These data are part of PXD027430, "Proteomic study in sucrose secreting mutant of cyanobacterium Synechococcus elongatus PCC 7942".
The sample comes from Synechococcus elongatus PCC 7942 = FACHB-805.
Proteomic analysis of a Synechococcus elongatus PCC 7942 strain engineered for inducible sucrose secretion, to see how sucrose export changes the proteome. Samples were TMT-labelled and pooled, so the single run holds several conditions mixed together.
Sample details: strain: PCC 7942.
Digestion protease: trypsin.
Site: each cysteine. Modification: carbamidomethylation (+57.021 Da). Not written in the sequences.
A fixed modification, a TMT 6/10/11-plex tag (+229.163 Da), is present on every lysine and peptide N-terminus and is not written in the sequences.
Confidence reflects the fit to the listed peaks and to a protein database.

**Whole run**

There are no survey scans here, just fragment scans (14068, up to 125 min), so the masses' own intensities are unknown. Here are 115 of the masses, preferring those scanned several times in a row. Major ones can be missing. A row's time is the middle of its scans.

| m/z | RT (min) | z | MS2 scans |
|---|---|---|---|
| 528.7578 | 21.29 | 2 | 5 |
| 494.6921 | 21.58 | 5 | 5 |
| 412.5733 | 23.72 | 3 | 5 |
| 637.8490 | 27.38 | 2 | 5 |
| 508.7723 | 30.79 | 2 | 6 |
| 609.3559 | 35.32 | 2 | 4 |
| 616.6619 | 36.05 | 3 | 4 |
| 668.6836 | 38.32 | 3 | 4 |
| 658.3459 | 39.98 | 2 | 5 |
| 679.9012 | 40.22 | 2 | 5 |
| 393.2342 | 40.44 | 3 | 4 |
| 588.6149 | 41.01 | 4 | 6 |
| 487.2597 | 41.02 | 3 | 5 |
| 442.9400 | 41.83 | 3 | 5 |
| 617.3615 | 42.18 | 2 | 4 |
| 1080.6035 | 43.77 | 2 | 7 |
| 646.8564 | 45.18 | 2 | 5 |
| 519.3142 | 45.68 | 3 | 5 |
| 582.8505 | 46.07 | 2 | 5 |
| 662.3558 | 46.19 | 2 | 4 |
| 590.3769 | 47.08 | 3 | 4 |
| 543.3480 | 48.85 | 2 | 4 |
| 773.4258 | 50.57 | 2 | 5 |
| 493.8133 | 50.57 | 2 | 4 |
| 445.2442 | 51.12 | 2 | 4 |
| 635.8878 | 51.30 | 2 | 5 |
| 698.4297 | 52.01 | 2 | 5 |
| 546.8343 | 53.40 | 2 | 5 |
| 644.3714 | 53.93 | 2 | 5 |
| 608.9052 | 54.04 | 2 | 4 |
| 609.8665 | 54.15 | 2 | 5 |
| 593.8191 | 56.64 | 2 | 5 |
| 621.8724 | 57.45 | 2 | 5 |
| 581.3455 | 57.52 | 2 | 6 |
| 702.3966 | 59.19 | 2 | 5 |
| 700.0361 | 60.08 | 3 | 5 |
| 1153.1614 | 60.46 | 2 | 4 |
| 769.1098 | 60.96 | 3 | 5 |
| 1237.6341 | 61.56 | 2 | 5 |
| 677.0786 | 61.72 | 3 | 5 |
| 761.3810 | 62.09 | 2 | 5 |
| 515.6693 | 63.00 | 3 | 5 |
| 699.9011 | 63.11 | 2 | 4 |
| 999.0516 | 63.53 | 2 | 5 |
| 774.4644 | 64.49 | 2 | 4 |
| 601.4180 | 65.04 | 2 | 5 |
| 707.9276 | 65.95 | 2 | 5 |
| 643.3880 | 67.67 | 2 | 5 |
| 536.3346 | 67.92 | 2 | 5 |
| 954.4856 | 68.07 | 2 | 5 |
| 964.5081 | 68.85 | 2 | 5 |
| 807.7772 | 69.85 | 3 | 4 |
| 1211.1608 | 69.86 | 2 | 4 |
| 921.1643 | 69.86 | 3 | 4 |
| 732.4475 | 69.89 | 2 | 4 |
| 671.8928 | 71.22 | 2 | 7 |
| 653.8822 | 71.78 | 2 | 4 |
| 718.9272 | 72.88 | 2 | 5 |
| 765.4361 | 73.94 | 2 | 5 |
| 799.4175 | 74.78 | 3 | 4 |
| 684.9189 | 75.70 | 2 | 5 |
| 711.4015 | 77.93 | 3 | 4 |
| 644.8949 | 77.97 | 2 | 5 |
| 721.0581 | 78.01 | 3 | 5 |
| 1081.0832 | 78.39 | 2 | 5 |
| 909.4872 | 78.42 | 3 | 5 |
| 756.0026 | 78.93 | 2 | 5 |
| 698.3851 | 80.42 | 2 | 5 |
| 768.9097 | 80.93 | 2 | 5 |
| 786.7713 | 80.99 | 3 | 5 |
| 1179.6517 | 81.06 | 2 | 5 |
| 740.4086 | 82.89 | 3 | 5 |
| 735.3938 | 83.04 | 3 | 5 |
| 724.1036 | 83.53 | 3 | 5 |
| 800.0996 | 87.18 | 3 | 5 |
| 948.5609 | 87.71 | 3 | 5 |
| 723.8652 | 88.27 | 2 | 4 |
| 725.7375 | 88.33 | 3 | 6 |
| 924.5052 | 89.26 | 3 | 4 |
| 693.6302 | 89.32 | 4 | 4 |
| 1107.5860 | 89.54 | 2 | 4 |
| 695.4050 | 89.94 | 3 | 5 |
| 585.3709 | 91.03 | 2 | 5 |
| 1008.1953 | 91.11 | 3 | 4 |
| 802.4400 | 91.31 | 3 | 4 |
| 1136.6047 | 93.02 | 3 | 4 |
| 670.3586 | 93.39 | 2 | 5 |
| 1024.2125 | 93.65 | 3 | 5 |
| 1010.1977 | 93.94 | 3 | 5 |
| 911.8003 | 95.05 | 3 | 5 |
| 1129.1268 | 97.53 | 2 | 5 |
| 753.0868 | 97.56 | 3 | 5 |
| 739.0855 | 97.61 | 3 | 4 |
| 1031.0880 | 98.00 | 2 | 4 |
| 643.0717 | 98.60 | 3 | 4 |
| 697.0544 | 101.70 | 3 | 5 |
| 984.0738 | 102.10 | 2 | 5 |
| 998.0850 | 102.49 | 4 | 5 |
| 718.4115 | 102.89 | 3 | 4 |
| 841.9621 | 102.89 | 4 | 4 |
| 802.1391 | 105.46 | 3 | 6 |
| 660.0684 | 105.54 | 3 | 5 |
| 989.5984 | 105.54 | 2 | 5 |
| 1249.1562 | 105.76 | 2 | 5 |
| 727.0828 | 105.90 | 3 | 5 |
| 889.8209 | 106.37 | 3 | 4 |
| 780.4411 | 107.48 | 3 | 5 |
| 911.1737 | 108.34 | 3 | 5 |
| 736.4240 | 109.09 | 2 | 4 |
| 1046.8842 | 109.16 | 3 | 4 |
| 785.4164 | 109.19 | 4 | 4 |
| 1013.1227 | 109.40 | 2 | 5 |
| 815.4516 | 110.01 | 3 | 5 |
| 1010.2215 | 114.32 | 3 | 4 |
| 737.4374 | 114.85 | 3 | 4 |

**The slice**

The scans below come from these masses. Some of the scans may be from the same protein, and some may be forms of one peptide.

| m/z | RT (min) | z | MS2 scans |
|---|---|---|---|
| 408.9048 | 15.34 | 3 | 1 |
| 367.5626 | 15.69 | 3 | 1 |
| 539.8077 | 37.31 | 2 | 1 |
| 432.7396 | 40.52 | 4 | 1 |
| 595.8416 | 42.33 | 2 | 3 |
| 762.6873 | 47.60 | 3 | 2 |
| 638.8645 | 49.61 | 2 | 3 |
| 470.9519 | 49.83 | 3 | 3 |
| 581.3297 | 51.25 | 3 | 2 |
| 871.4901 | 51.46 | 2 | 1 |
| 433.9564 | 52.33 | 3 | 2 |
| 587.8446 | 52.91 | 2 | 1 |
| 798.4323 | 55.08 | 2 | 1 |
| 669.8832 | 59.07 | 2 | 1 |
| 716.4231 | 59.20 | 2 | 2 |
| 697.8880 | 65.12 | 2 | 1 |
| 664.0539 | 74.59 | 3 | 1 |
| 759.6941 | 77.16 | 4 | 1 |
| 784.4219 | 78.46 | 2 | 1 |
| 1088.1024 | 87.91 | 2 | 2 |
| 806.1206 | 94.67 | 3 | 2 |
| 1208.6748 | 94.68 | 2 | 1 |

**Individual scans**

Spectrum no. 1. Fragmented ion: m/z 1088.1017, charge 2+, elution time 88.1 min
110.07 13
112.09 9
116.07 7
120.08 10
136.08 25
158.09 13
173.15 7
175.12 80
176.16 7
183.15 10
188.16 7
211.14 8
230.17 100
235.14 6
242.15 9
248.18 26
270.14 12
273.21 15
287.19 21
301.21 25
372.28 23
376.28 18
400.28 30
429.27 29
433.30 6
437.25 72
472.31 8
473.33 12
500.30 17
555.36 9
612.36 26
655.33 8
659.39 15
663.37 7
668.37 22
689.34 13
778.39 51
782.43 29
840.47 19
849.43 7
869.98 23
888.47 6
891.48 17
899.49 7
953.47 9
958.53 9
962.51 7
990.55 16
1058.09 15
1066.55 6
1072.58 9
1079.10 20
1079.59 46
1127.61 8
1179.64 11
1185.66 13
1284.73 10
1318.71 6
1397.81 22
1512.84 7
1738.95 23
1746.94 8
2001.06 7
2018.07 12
Plausible peptides:
* AQAYDIVLNGLEIGGGSLR, probability 0.99
Identified fragments: 230.17: cleaved tag; 175.12: y1; 778.39: b5; 1079.59: prec-NH3^2; 429.27: b2; 301.21: b1; 136.08: Imm-Y; 1397.81: y14; 1079.10: prec-H2O^2; 500.30: b3; 891.48: b6; 990.55: b7; 659.39: y7; 273.21: a1; 158.09: y1-NH3; 1185.66: y12; 1284.73: y13; 1072.58: y11; 958.53: y10; 112.09: Imm-R-NH3; 472.31: a3; 1746.94: y17; 1512.84: y15; 663.37: b4

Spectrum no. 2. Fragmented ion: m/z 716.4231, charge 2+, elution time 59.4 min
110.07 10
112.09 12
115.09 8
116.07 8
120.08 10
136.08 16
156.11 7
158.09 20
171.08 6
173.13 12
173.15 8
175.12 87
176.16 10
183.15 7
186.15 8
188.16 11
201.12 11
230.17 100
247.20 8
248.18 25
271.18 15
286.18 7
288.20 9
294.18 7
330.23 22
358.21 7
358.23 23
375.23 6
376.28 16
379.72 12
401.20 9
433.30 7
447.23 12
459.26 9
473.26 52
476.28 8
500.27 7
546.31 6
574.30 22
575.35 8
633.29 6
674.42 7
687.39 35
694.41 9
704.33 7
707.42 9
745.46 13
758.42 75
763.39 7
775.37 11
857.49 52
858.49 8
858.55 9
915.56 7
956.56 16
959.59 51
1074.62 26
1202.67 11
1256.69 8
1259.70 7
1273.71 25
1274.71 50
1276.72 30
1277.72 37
Plausible peptides:
* QDTLAVVTSLR, probability 0.99
Identified fragments: 230.17: cleaved tag; 175.12: y1; 758.42: b5; 473.26: b2; 857.49: b6; 959.59: y9; 687.39: b4; 1074.62: y10; 358.23: b1; 574.30: b3; 330.23: a1; 158.09: y1-NH3; 956.56: b7; 271.18: y2-NH3; 745.46: y7; 112.09: Imm-R-NH3; 173.13: internal VT-CO; 201.12: internal VT; 288.20: y2; 707.42: prec-H2O^2; 401.20: internal DTLA; 459.26: y4-NH3; 476.28: y4; 575.35: y5; 674.42: y6; 286.18: internal TLA; 358.21: y3-NH3; 375.23: y3; 546.31: a3

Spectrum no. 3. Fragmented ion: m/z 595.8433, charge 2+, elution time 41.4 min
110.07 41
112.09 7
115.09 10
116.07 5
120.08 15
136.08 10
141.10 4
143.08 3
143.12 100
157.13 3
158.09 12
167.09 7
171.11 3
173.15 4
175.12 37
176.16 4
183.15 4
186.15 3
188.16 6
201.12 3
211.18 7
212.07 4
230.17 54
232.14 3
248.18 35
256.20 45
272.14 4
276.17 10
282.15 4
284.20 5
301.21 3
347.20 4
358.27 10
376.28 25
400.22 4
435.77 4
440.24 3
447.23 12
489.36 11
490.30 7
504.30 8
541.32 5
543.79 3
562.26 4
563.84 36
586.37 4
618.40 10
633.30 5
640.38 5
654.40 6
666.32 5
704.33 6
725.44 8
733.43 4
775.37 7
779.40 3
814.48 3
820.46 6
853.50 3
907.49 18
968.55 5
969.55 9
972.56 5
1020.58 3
Plausible peptides:
* M[Oxidation]VELALNR, probability 0.90
Identified fragments: 230.17: cleaved tag; 175.12: y1; 563.84: prec-CH4SO^2; 158.09: y1-NH3; 725.44: b5-CH4SO; 112.09: Imm-R-NH3; 654.40: b4-CH4SO; 541.32: b3-CH4SO; 586.37: y5; 272.14: y2-NH3; 814.48: y7

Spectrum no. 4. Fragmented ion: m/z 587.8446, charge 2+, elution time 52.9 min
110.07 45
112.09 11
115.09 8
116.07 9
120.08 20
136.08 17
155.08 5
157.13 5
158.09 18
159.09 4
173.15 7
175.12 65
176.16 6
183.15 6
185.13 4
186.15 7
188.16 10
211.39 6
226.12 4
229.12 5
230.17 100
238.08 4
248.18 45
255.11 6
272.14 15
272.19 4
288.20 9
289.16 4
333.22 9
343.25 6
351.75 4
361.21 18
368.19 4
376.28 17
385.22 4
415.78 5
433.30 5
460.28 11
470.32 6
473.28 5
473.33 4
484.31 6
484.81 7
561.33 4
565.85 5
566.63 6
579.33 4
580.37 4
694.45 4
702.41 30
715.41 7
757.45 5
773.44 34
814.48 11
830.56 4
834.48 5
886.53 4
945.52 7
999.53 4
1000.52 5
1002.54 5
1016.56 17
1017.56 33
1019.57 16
Plausible peptides:
* MVELALNR, probability 0.99
Identified fragments: 230.17: cleaved tag; 175.12: y1; 773.44: b5; 702.41: b4; 361.21: b1; 158.09: y1-NH3; 272.14: y2-NH3; 112.09: Imm-R-NH3; 460.28: b2; 814.48: y7; 333.22: a1; 715.41: y6; 473.28: y4; 886.53: b6; 289.16: y2; 579.33: prec-NH3^2; 561.33: a3; 385.22: y3-NH3

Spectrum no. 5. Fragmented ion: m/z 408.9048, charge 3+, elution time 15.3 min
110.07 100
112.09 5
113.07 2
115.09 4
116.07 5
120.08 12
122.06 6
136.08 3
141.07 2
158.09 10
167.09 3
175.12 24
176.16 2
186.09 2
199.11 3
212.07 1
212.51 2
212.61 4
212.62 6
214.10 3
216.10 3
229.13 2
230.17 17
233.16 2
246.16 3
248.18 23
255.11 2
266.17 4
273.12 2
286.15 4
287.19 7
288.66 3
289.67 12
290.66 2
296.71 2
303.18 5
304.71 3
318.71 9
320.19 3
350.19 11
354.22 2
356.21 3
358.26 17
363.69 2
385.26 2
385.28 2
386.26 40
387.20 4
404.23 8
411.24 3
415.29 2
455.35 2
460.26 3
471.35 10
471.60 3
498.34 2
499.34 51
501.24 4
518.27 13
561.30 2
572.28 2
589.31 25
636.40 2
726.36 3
Plausible peptides:
* GVLHANTGAR, probability 0.99
Identified fragments: 110.07: Imm-H; 499.34: b3; 386.26: b2; 589.31: y6; 175.12: y1; 358.26: a2; 230.17: cleaved tag; 518.27: y5; 158.09: y1-NH3; 471.35: a3; 318.71: b4^2; 404.23: y4; 287.19: b1; 303.18: y3; 112.09: Imm-R-NH3; 286.15: y3-NH3; 501.24: y5-NH3; 387.20: y4-NH3; 411.24: b6^2; 246.16: y2; 726.36: y7; 216.10: internal NT; 229.13: y2-NH3; 572.28: y6-NH3; 186.09: internal AN; 363.69: y7^2; 273.12: internal NTG; 636.40: b4; 255.11: internal NTG-H2O; 354.22: b5^2

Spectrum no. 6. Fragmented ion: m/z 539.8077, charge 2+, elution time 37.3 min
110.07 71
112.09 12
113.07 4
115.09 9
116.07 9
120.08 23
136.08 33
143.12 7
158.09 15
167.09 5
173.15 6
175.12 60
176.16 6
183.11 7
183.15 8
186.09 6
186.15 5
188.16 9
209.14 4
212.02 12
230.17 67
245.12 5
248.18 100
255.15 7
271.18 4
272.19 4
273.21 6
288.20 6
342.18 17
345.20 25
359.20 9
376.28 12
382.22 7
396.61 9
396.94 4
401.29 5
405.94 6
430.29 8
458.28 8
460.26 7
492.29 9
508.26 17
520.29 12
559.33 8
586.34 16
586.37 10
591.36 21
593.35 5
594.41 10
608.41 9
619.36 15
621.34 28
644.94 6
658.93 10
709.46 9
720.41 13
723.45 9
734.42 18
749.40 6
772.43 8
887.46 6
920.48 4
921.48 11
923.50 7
Plausible peptides:
* DYLVPSR, probability 0.98
Identified fragments: 230.17: cleaved tag; 175.12: y1; 136.08: Imm-Y; 621.34: b3; 345.20: b1; 734.42: y6; 508.26: b2; 342.18: y3-NH3; 158.09: y1-NH3; 720.41: b4; 112.09: Imm-R-NH3; 359.20: y3; 593.35: a3; 245.12: y2-NH3

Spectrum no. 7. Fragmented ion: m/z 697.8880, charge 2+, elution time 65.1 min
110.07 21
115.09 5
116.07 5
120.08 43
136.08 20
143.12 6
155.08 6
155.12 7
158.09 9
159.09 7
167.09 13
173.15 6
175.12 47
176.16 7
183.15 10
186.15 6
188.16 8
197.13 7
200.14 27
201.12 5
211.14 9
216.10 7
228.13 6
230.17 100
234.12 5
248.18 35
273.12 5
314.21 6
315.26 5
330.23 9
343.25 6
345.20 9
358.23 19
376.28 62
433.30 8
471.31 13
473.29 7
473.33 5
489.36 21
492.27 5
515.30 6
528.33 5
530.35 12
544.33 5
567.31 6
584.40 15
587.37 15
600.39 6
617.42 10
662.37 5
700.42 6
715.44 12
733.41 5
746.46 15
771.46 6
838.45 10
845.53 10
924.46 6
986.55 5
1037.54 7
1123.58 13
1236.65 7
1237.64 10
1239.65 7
Plausible peptides:
* QLLMVSGFDR, probability 0.99
Identified fragments: 230.17: cleaved tag; 175.12: y1; 120.08: Imm-F; 358.23: b1; 584.40: b3; 471.31: b2; 715.44: b4; 330.23: a1; 158.09: y1-NH3; 1037.54: y9; 924.46: y8; 273.12: y2-NH3

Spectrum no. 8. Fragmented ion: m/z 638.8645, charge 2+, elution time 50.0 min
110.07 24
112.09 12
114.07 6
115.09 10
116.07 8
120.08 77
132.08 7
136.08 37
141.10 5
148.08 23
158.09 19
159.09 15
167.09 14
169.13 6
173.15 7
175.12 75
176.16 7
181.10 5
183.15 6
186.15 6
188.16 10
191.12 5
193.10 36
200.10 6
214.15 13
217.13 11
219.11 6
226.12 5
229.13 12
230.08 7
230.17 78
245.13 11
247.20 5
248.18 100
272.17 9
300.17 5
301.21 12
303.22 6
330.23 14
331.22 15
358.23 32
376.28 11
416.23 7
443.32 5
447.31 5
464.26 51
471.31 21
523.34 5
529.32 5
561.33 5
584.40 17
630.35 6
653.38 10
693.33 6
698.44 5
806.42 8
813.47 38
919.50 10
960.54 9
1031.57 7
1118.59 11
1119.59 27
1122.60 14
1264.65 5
Plausible peptides:
* QLINDFAAR, probability 0.99
Identified fragments: 230.17: cleaved tag; 120.08: Imm-F; 175.12: y1; 464.26: y4; 813.47: b5; 358.23: b1; 471.31: b2; 158.09: y1-NH3; 584.40: b3; 330.23: a1; 112.09: Imm-R-NH3; 229.13: y2-NH3; 919.50: y8; 960.54: b6; 806.42: y7; 1031.57: b7; 693.33: y6; 630.35: prec-NH3^2; 698.44: b4; 300.17: y3-NH3; 443.32: a2

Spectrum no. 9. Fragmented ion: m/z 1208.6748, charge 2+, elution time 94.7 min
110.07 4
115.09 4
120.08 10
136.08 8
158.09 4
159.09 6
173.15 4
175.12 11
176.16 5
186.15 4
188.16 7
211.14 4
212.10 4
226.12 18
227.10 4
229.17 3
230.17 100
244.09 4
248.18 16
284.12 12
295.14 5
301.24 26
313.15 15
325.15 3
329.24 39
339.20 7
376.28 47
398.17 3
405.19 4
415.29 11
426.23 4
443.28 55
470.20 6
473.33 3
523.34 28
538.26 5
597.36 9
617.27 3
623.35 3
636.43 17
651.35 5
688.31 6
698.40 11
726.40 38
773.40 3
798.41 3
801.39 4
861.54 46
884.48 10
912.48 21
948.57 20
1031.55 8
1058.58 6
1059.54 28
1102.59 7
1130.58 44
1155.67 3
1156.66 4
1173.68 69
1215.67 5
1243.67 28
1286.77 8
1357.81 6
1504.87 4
Plausible peptides:
* VNPGEWFALPQSPQLFK, probability 0.99
Identified fragments: 230.17: cleaved tag; 1173.68: y8; 443.28: b2; 376.28: y1; 861.54: y5; 1130.58: b8; 329.24: b1; 726.40: b5; 1243.67: b9; 1059.54: b7; 523.34: y2; 301.24: a1; 912.48: b6; 948.57: y6; 226.12: internal PQ; 636.43: y3; 313.15: internal PQS; 284.12: internal PGE; 698.40: a5; 415.29: a2; 120.08: Imm-F; 884.48: a6; 597.36: b4; 1031.55: a7; 1286.77: y9; 339.20: internal LPQ; 1102.59: a8; 1357.81: y10; 688.31: internal PGEWFA; 159.09: Imm-W; 470.20: internal PGEW; 651.35: internal PQSPQL; 1215.67: a9; 295.14: internal PQS-H2O; 538.26: internal PQSPQ; 212.10: internal NP; 405.19: internal WFA; 211.14: internal LP; 1156.66: y8-NH3; 426.23: internal LPQS; 1504.87: y11; 1155.67: y8-H2O; 617.27: internal PGEWF; 398.17: internal NPGE

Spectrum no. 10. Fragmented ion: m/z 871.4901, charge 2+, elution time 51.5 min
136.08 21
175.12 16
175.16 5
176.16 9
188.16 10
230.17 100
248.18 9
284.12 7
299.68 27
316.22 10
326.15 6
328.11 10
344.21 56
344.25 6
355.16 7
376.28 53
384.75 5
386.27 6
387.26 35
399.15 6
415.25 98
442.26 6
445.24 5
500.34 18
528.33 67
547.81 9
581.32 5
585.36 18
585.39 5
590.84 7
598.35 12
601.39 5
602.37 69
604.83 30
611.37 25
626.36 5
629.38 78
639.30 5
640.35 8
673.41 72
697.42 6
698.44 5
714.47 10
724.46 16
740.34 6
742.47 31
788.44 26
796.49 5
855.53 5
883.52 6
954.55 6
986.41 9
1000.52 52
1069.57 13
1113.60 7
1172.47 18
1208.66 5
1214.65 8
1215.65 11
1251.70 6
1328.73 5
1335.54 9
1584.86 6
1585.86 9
Plausible peptides:
* NAITLPDDAPEK, probability 0.99
Identified fragments: 230.17: cleaved tag; 415.25: b2; 629.38: b4; 673.41: y4; 602.37: y3; 528.33: b3; 344.21: b1; 376.28: y1; 1000.52: y7; 387.26: a2; 742.47: b5; 788.44: y5; 611.37: b4-H2O; 500.34: a3; 724.46: b5-H2O; 1069.57: b8; 1215.65: y9 M+1; 714.47: a5; 328.11: internal PDD; 316.22: a1; 1214.65: y9; 284.12: internal DAP; 1113.60: y8; 399.15: internal PDDA; 954.55: b7; 601.39: a4

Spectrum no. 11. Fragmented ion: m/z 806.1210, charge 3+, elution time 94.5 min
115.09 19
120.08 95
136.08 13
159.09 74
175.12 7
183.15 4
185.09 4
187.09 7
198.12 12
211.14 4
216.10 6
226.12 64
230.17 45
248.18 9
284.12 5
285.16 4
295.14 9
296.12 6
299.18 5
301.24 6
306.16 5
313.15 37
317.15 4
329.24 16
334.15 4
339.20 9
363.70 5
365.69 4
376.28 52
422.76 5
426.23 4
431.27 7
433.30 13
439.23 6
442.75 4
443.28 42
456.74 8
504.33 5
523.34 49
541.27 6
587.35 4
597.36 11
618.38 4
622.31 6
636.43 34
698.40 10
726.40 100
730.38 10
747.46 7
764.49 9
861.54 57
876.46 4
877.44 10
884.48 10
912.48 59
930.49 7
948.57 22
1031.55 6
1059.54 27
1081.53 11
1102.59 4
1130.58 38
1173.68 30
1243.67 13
Same neutral mass as scan 9, in a different charge state and at about the same time. Recurring here: scan 9's b8, b9, y1, y2, y3, y5, y6 and y8.
Plausible peptides:
* VNPGEWFALPQSPQLFK, probability 0.99
Identified fragments: 726.40: b5; 120.08: Imm-F; 159.09: Imm-W; 226.12: internal PQ; 912.48: b6; 861.54: y5; 376.28: y1; 523.34: y2; 230.17: cleaved tag; 443.28: b2; 1130.58: b8; 313.15: internal PQS; 636.43: y3; 1173.68: y8; 1059.54: b7; 948.57: y6; 329.24: b1; 1243.67: b9; 198.12: internal PQ-CO; 597.36: b4; 884.48: a6; 698.40: a5; 764.49: y4; 339.20: internal LPQ; 295.14: internal PQS-H2O; 431.27: y5^2; 747.46: y4-NH3; 301.24: a1; 1031.55: a7; 216.10: internal QS; 284.12: internal PGE; 306.16: internal WF-CO; 422.76: y5-NH3^2; 426.23: internal LPQS; 183.15: internal LP-CO; 1102.59: a8; 211.14: internal LP; 185.09: internal SP; 334.15: internal WF; 587.35: y8^2
Likely also present: SPGAMGFFGLAYLEENAGK, charge 3, m/z 806.43; its peaks: 433.30: y2; 504.33: y3; 618.38: y4; 730.38: b6; 876.46: y6; 877.44: b7; 1081.53: b9

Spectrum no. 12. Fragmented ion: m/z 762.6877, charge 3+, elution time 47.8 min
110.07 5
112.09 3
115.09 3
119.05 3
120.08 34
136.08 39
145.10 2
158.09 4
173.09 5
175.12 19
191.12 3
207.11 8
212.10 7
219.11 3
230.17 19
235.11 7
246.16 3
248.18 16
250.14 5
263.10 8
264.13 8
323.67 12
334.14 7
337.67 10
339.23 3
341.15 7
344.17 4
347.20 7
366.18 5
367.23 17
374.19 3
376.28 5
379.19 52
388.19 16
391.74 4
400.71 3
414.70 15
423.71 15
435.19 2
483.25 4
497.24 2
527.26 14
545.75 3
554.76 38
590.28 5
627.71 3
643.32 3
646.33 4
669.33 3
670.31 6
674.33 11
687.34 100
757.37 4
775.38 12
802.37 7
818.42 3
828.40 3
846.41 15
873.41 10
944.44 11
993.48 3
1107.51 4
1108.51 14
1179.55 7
Plausible peptides:
* HCFTAFDAYAADPNETAR, probability 0.99
Identified fragments: 687.34: y6; 379.19: b4-H2O^2; 136.08: Imm-Y; 554.76: b7^2; 120.08: Imm-F; 230.17: cleaved tag; 175.12: y1; 367.23: b1; 388.19: b4^2; 423.71: b5^2; 414.70: b5-H2O^2; 846.41: b5; 527.26: b2; 1108.51: b7; 775.38: b4; 944.44: y9; 674.33: b3; 337.67: b3^2; 873.41: y8; 207.11: internal AY-CO; 264.13: b2^2; 263.10: internal FD; 341.15: internal PNE; 347.20: y3; 212.10: internal PN; 235.11: internal AY; 1179.55: b8; 334.14: internal AFD; 802.37: y7; 670.31: y6-NH3; 173.09: internal TA; 110.07: Imm-H; 1107.51: y10; 757.37: b4-H2O; 158.09: y1-NH3; 646.33: a3; 344.17: y6^2; 191.12: internal AF-CO; 545.75: b7-H2O^2; 339.23: a1; 219.11: internal AF; 993.48: b6; 246.16: y2; 828.40: b5-H2O; 669.33: y6-H2O; 818.42: a5; 112.09: Imm-R-NH3; 145.10: internal TA-CO; 497.24: b6^2; 435.19: internal TAFD

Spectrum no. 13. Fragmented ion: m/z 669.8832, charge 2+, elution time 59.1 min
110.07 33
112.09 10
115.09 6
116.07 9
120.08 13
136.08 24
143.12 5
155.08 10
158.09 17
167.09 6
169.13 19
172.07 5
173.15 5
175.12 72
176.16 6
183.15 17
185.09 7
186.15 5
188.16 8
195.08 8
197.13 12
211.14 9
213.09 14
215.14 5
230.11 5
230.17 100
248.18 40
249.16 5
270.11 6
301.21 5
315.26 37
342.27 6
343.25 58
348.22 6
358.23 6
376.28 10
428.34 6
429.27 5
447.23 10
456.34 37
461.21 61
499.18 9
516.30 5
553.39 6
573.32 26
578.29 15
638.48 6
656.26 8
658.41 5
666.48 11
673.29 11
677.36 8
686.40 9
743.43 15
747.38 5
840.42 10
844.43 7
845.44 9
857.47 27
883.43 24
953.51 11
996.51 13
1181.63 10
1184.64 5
Plausible peptides:
* ILPIPDGNDR, probability 0.99
Identified fragments: 230.17: cleaved tag; 175.12: y1; 461.21: y4; 343.25: b1; 456.34: b2; 315.26: a1; 883.43: y8; 158.09: y1-NH3; 996.51: y9; 666.48: b4; 673.29: y6; 112.09: Imm-R-NH3; 499.18: internal PDGND; 656.26: y6-NH3; 638.48: a4; 270.11: internal PDG; 428.34: a2; 553.39: b3
Likely also present: AGASGIGNPVLYVGSTTGR, charge 3, m/z 669.37; its peaks: 358.23: b2; 429.27: b3; 516.30: b4; 573.32: b5; 578.29: y6; 677.36: y7; 686.40: b6; 743.43: b7; 840.42: y8; 857.47: b8; 953.51: y9

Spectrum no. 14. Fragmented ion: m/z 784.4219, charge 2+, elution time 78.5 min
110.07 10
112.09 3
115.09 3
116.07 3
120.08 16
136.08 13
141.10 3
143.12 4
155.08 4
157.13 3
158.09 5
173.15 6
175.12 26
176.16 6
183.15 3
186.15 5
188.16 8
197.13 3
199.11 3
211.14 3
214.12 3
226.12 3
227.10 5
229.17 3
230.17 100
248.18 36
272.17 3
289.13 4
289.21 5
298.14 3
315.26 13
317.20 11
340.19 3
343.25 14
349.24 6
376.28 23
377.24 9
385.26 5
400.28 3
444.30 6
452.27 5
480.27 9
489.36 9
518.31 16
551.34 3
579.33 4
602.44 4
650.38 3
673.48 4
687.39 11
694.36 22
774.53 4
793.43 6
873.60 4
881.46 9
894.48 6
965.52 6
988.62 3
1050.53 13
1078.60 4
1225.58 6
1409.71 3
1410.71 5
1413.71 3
Plausible peptides:
* ITGADFTDVLMR, probability 0.90
Identified fragments: 230.17: cleaved tag; 175.12: y1; 518.31: y4; 120.08: Imm-F; 343.25: b1; 315.26: a1; 1050.53: b8; 687.39: b5; 881.46: y7; 1225.58: y11; 444.30: b2; 158.09: y1-NH3; 289.13: y2-NH3; 112.09: Imm-R-NH3
Likely also present: SYVDVTALLK, charge 2, m/z 783.98; its peaks: 376.28: y1; 480.27: b2; 489.36: y2; 579.33: b3; 602.44: y3; 673.48: y4; 694.36: b4; 774.53: y5; 793.43: b5; 873.60: y6; 894.48: b6; 965.52: b7; 988.62: y7; 1078.60: b8

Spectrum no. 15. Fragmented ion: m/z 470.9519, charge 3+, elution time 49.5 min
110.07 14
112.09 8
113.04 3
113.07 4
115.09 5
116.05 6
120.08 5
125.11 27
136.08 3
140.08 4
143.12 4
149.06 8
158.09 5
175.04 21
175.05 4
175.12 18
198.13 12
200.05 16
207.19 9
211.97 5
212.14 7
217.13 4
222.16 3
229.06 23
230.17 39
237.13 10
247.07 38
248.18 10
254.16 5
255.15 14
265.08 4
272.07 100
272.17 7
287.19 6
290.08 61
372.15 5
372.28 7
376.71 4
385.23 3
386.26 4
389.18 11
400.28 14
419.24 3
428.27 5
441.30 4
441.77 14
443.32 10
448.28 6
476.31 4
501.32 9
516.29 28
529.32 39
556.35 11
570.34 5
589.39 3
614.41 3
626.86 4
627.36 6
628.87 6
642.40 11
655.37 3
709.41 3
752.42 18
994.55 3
Plausible peptides:
* GIELPRPFPR, probability 0.99
Identified fragments: 230.17: cleaved tag; 529.32: b3; 516.29: y4; 175.12: y1; 752.42: y6-NH3; 400.28: b2; 255.15: y2-NH3; 441.77: y7^2; 642.40: b4; 501.32: a3; 112.09: Imm-R-NH3; 272.17: y2; 372.28: a2; 448.28: b6^2; 287.19: b1; 158.09: y1-NH3; 570.34: b8^2; 254.16: y2-H2O; 120.08: Imm-F; 376.71: y6-NH3^2; 385.23: y6^2; 994.55: y8-NH3; 614.41: a4; 419.24: y3; 655.37: y5-NH3

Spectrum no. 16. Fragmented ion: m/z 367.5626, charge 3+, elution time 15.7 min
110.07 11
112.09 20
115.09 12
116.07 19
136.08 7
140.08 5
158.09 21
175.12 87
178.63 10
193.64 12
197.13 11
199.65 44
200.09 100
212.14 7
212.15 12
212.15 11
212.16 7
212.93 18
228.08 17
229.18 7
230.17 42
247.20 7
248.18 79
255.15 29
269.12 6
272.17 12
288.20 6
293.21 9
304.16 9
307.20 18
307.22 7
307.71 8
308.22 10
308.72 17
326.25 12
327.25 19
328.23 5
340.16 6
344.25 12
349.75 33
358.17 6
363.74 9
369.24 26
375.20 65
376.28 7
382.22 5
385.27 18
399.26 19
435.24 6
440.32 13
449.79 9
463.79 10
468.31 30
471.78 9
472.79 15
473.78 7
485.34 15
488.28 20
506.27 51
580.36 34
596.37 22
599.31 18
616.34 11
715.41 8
Plausible peptides:
* RVQIAER, probability 0.99
Identified fragments: 175.12: y1; 375.20: y3; 230.17: cleaved tag; 468.31: b2-NH3; 596.37: b3-NH3; 158.09: y1-NH3; 488.28: y4; 112.09: Imm-R-NH3; 399.26: b5^2; 307.20: b3^2; 599.31: y5-NH3; 485.34: b2; 193.64: b1^2; 616.34: y5; 463.79: b6^2; 304.16: y2; 363.74: b4^2; 715.41: y6; 358.17: y3-NH3

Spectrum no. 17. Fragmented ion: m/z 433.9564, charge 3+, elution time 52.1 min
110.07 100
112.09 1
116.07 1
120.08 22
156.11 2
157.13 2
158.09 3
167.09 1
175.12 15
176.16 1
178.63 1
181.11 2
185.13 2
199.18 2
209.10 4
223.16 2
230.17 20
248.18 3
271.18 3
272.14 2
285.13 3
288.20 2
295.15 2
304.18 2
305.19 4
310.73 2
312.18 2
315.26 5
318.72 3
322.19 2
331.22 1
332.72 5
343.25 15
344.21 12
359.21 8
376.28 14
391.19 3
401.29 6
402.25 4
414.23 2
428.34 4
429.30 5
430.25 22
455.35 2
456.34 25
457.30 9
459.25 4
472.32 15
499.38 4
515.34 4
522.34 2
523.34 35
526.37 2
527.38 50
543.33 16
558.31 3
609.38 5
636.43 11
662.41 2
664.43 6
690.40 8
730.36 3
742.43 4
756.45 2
Plausible peptides:
* LIAHIFK, probability 0.99
Identified fragments: 110.07: Imm-H; 527.38: b3; 523.34: y2; 456.34: b2; 120.08: Imm-F; 230.17: cleaved tag; 343.25: b1; 376.28: y1; 636.43: y3; 664.43: b4; 332.72: b4^2; 315.26: a1; 209.10: internal AH; 499.38: a3; 428.34: a2; 181.11: internal AH-CO; 185.13: internal IA; 322.19: internal IAH; 157.13: internal IA-CO
Likely also present: EAIFHALIR, charge 3, m/z 433.60; its peaks: 175.12: y1; 288.20: y2; 401.29: y3; 430.25: b2; 472.32: y4; 543.33: b3; 609.38: y5; 690.40: b4; 756.45: y6

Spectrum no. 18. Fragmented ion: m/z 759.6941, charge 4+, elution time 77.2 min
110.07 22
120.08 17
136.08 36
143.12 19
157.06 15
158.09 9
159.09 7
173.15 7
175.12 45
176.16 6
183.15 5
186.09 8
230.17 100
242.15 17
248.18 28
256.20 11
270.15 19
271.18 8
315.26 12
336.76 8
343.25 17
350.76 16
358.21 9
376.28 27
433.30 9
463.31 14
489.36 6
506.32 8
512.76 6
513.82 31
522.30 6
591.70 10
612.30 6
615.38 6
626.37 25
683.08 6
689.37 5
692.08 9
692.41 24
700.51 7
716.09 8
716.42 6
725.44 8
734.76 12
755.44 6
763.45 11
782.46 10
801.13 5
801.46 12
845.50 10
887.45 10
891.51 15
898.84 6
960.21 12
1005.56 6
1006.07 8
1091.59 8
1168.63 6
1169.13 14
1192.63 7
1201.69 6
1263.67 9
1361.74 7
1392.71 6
Plausible peptides:
* IKPGGDIFKEATEAGAAGLAYIR, probability 0.99
Identified fragments: 230.17: cleaved tag; 175.12: y1; 136.08: Imm-Y; 513.82: b6^2; 692.41: y6; 343.25: b1; 120.08: Imm-F; 242.15: internal AGL; 350.76: b2^2; 891.51: y9; 1169.13: y21^2 M+1; 315.26: a1; 734.76: b15^3; 801.46: b18^3 M+1; 763.45: y7; 591.70: b10^3; 1263.67: y13; 692.08: b13^3; 158.09: y1-NH3; 1091.59: y11; 1006.07: y17^2 M+1; 271.18: y2-NH3; 700.51: b2; 1192.63: y12; 615.38: b11^3; 755.44: prec-NH3^4; 522.30: y4; 1005.56: y17^2; 1168.63: y21^2; 1392.71: y14; 801.13: b18^3

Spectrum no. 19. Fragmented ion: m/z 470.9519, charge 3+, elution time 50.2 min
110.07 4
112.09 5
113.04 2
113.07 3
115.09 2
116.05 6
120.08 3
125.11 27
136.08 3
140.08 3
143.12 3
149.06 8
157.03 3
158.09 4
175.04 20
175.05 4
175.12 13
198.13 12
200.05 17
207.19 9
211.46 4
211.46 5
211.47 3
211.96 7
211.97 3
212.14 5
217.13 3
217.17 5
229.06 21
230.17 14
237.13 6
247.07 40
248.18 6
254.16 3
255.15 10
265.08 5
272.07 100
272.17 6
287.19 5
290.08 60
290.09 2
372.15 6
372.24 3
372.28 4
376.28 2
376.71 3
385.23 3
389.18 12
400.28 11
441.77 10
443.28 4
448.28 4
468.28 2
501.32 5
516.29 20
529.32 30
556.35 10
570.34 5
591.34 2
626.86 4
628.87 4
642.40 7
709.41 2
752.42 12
The same precursor as scan 15. The peaks in common include that scan's b4, b6^2, b8^2, y1, y2, y4, y6^2 and y7^2.
Plausible peptides:
* GIELPRPFPR, probability 0.99
Identified fragments: 529.32: b3; 516.29: y4; 230.17: cleaved tag; 175.12: y1; 752.42: y6-NH3; 400.28: b2; 441.77: y7^2; 255.15: y2-NH3; 642.40: b4; 272.17: y2; 112.09: Imm-R-NH3; 501.32: a3; 570.34: b8^2; 287.19: b1; 158.09: y1-NH3; 372.28: a2; 448.28: b6^2; 376.71: y6-NH3^2; 120.08: Imm-F; 385.23: y6^2; 254.16: y2-H2O

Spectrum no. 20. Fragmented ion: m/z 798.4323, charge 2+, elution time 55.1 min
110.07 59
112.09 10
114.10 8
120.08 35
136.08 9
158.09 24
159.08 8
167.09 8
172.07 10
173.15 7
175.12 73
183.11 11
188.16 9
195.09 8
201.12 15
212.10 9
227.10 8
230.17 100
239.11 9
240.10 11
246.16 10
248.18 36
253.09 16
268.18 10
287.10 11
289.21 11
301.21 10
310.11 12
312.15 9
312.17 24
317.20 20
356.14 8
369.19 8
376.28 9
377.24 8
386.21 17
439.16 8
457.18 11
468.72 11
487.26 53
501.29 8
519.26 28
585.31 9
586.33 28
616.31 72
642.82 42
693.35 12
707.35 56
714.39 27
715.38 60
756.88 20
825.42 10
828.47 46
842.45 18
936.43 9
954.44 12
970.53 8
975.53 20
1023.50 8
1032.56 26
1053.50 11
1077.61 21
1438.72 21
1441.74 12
Plausible peptides:
* SSDFSNSVLVGVR, probability 0.90
Identified fragments: 230.17: cleaved tag; 175.12: y1; 120.08: Imm-F; 519.26: b3; 158.09: y1-NH3; 1077.61: y10; 317.20: b1; 954.44: b7; 289.21: a1; 1053.50: b8; 112.09: Imm-R-NH3; 936.43: b7-H2O

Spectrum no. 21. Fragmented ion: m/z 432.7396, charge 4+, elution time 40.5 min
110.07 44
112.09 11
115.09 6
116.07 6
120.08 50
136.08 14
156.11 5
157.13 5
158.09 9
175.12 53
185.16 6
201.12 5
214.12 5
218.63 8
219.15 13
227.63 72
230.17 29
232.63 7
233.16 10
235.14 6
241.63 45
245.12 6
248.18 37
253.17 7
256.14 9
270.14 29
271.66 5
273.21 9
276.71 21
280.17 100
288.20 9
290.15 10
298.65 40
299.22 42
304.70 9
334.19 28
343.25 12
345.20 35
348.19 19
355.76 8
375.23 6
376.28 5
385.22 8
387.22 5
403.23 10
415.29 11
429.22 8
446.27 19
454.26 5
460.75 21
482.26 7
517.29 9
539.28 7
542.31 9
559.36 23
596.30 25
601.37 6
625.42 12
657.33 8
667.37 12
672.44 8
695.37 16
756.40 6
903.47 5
Plausible peptides:
* DHGGVIFVDLRDR, probability 0.99
Identified fragments: 280.17: y4^2; 175.12: y1; 120.08: Imm-F; 241.63: b2^2; 110.07: Imm-H; 298.65: b4^2; 345.20: b1; 270.14: b3^2; 230.17: cleaved tag; 596.30: b4; 460.75: y7^2; 348.19: b5^2; 695.37: b5; 667.37: a5; 112.09: Imm-R-NH3; 290.15: y2; 517.29: y8^2; 158.09: y1-NH3; 542.31: y4-NH3; 657.33: y5-NH3; 429.22: y3-NH3; 385.22: internal DLR; 539.28: b3; 482.26: b2; 232.63: b2-H2O^2; 756.40: y6-NH3; 454.26: a2; 387.22: y6^2; 903.47: y7-NH3; 271.66: y4-NH3^2; 214.12: internal GGV

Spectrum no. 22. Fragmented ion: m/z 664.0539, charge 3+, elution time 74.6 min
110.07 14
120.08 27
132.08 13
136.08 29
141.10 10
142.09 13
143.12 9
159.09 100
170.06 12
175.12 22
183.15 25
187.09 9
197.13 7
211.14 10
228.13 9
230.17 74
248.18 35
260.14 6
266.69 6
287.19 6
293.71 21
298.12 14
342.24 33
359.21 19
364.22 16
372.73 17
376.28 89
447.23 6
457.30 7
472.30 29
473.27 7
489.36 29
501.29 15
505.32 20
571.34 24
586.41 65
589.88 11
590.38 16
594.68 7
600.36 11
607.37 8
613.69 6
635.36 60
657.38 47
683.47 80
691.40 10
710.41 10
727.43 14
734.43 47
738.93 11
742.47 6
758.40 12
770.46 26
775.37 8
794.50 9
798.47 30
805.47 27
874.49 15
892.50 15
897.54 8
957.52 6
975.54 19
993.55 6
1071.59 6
Plausible peptides:
* ELYVASTWQPPIK, probability 0.99
Identified fragments: 159.09: Imm-W; 376.28: y1; 683.47: y4; 230.17: cleaved tag; 586.41: y3; 635.36: b3; 734.43: b4; 342.24: y4^2; 136.08: Imm-Y; 472.30: b2; 489.36: y2; 805.47: b5; 183.15: internal PI-CO; 293.71: y3^2; 975.54: b7-H2O; 359.21: b1; 892.50: b6; 874.49: b6-H2O; 211.14: internal PI; 794.50: y5-NH3; 607.37: a3; 993.55: b7

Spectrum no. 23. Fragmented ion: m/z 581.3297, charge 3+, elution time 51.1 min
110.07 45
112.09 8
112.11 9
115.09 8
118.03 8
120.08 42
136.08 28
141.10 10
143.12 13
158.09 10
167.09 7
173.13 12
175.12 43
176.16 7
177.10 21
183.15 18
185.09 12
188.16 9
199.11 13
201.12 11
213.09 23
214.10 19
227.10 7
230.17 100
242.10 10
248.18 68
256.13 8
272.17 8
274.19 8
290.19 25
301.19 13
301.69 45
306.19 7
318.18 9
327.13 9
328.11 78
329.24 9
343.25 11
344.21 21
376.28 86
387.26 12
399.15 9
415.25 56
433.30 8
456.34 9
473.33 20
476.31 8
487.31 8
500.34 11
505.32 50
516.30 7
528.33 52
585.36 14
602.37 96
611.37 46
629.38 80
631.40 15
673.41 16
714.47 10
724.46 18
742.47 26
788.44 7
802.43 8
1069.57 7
Same neutral mass as scan 10, in a different charge state and at about the same time. The peaks in common include scan 10's b3, b4, b5, b8, y1, y3, y4 and y5.
Plausible peptides:
* NAITLPDDAPEK, probability 0.99
Identified fragments: 230.17: cleaved tag; 602.37: y3; 376.28: y1; 629.38: b4; 328.11: internal PDD; 415.25: b2; 528.33: b3; 505.32: y2; 611.37: b4-H2O; 301.69: y3^2; 742.47: b5; 213.09: internal PD; 344.21: b1; 724.46: b5-H2O; 673.41: y4; 199.11: internal PE-CO; 387.26: a2; 185.09: internal PD-CO; 500.34: a3; 714.47: a5; 399.15: internal PDDA; 487.31: y2-H2O; 227.10: internal PE; 788.44: y5; 1069.57: b8

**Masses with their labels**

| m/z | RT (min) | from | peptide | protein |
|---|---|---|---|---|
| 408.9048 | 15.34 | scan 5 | GVLHANTGAR | rpsT |
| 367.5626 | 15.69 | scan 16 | RVQIAER | rpsT |
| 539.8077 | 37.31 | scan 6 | DYLVPSR | aspS |
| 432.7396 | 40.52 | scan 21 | DHGGVIFVDLRDR | aspS |
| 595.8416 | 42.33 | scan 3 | M[Oxidation]VELALNR | psb27 |
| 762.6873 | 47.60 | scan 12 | HCFTAFDAYAADPNETAR | rpsT |
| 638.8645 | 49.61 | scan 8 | QLINDFAAR | psb27 |
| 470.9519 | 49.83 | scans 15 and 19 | GIELPRPFPR | aspS |
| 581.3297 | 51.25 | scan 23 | NAITLPDDAPEK | psb27 |
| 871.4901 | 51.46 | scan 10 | NAITLPDDAPEK | psb27 |
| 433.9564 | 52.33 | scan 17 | LIAHIFK | aspS |
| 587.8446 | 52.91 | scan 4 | MVELALNR | psb27 |
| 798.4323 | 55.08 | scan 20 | SSDFSNSVLVGVR | Pentapeptide repeat (Q31RH4) |
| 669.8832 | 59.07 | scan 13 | ILPIPDGNDR | aspS |
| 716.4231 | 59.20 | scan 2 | QDTLAVVTSLR | psb27 |
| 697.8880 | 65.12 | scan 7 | QLLMVSGFDR | aspS |
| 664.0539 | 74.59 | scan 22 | ELYVASTWQPPIK | aspS |
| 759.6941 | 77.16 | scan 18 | IKPGGDIFKEATEAGAAGLAYIR | aspS |
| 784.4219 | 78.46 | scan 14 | ITGADFTDVLMR | Pentapeptide repeat (Q31RH4) |
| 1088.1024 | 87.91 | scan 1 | AQAYDIVLNGLEIGGGSLR | aspS |
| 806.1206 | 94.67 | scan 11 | VNPGEWFALPQSPQLFK | aspS |
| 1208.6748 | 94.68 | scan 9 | VNPGEWFALPQSPQLFK | aspS |

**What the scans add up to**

- Scans 1, 6, 7, 9, 11, 13, 15, 17, 18, 19, 21 and 22: 10 peptides of Aspartate--tRNA(Asp/Asn) ligase (aspS, Q31NM6). These scans cover residues 29-41, 182-215, 258-264, 268-277, 327-336, 342-364, 477-495 and 584-596 of its 599 residues.
- Scans 2, 3, 4, 8, 10 and 23: 4 peptides of Photosystem II lipoprotein Psb27 (psb27, Q31RE4). These scans cover residues 36-58, 67-75 and 124-131 of its 133 residues.
- Scans 5, 12 and 16: 3 peptides of Small ribosomal subunit protein bS20 (rpsT, Q31N19). These scans cover residues 10-16, 34-51 and 72-81 of its 98 residues.
- Scans 14 and 20: 2 peptides of Pentapeptide repeat (Synpcc7942_0313, Q31RH4). These scans cover residues 67-79 and 130-141 of its 170 residues.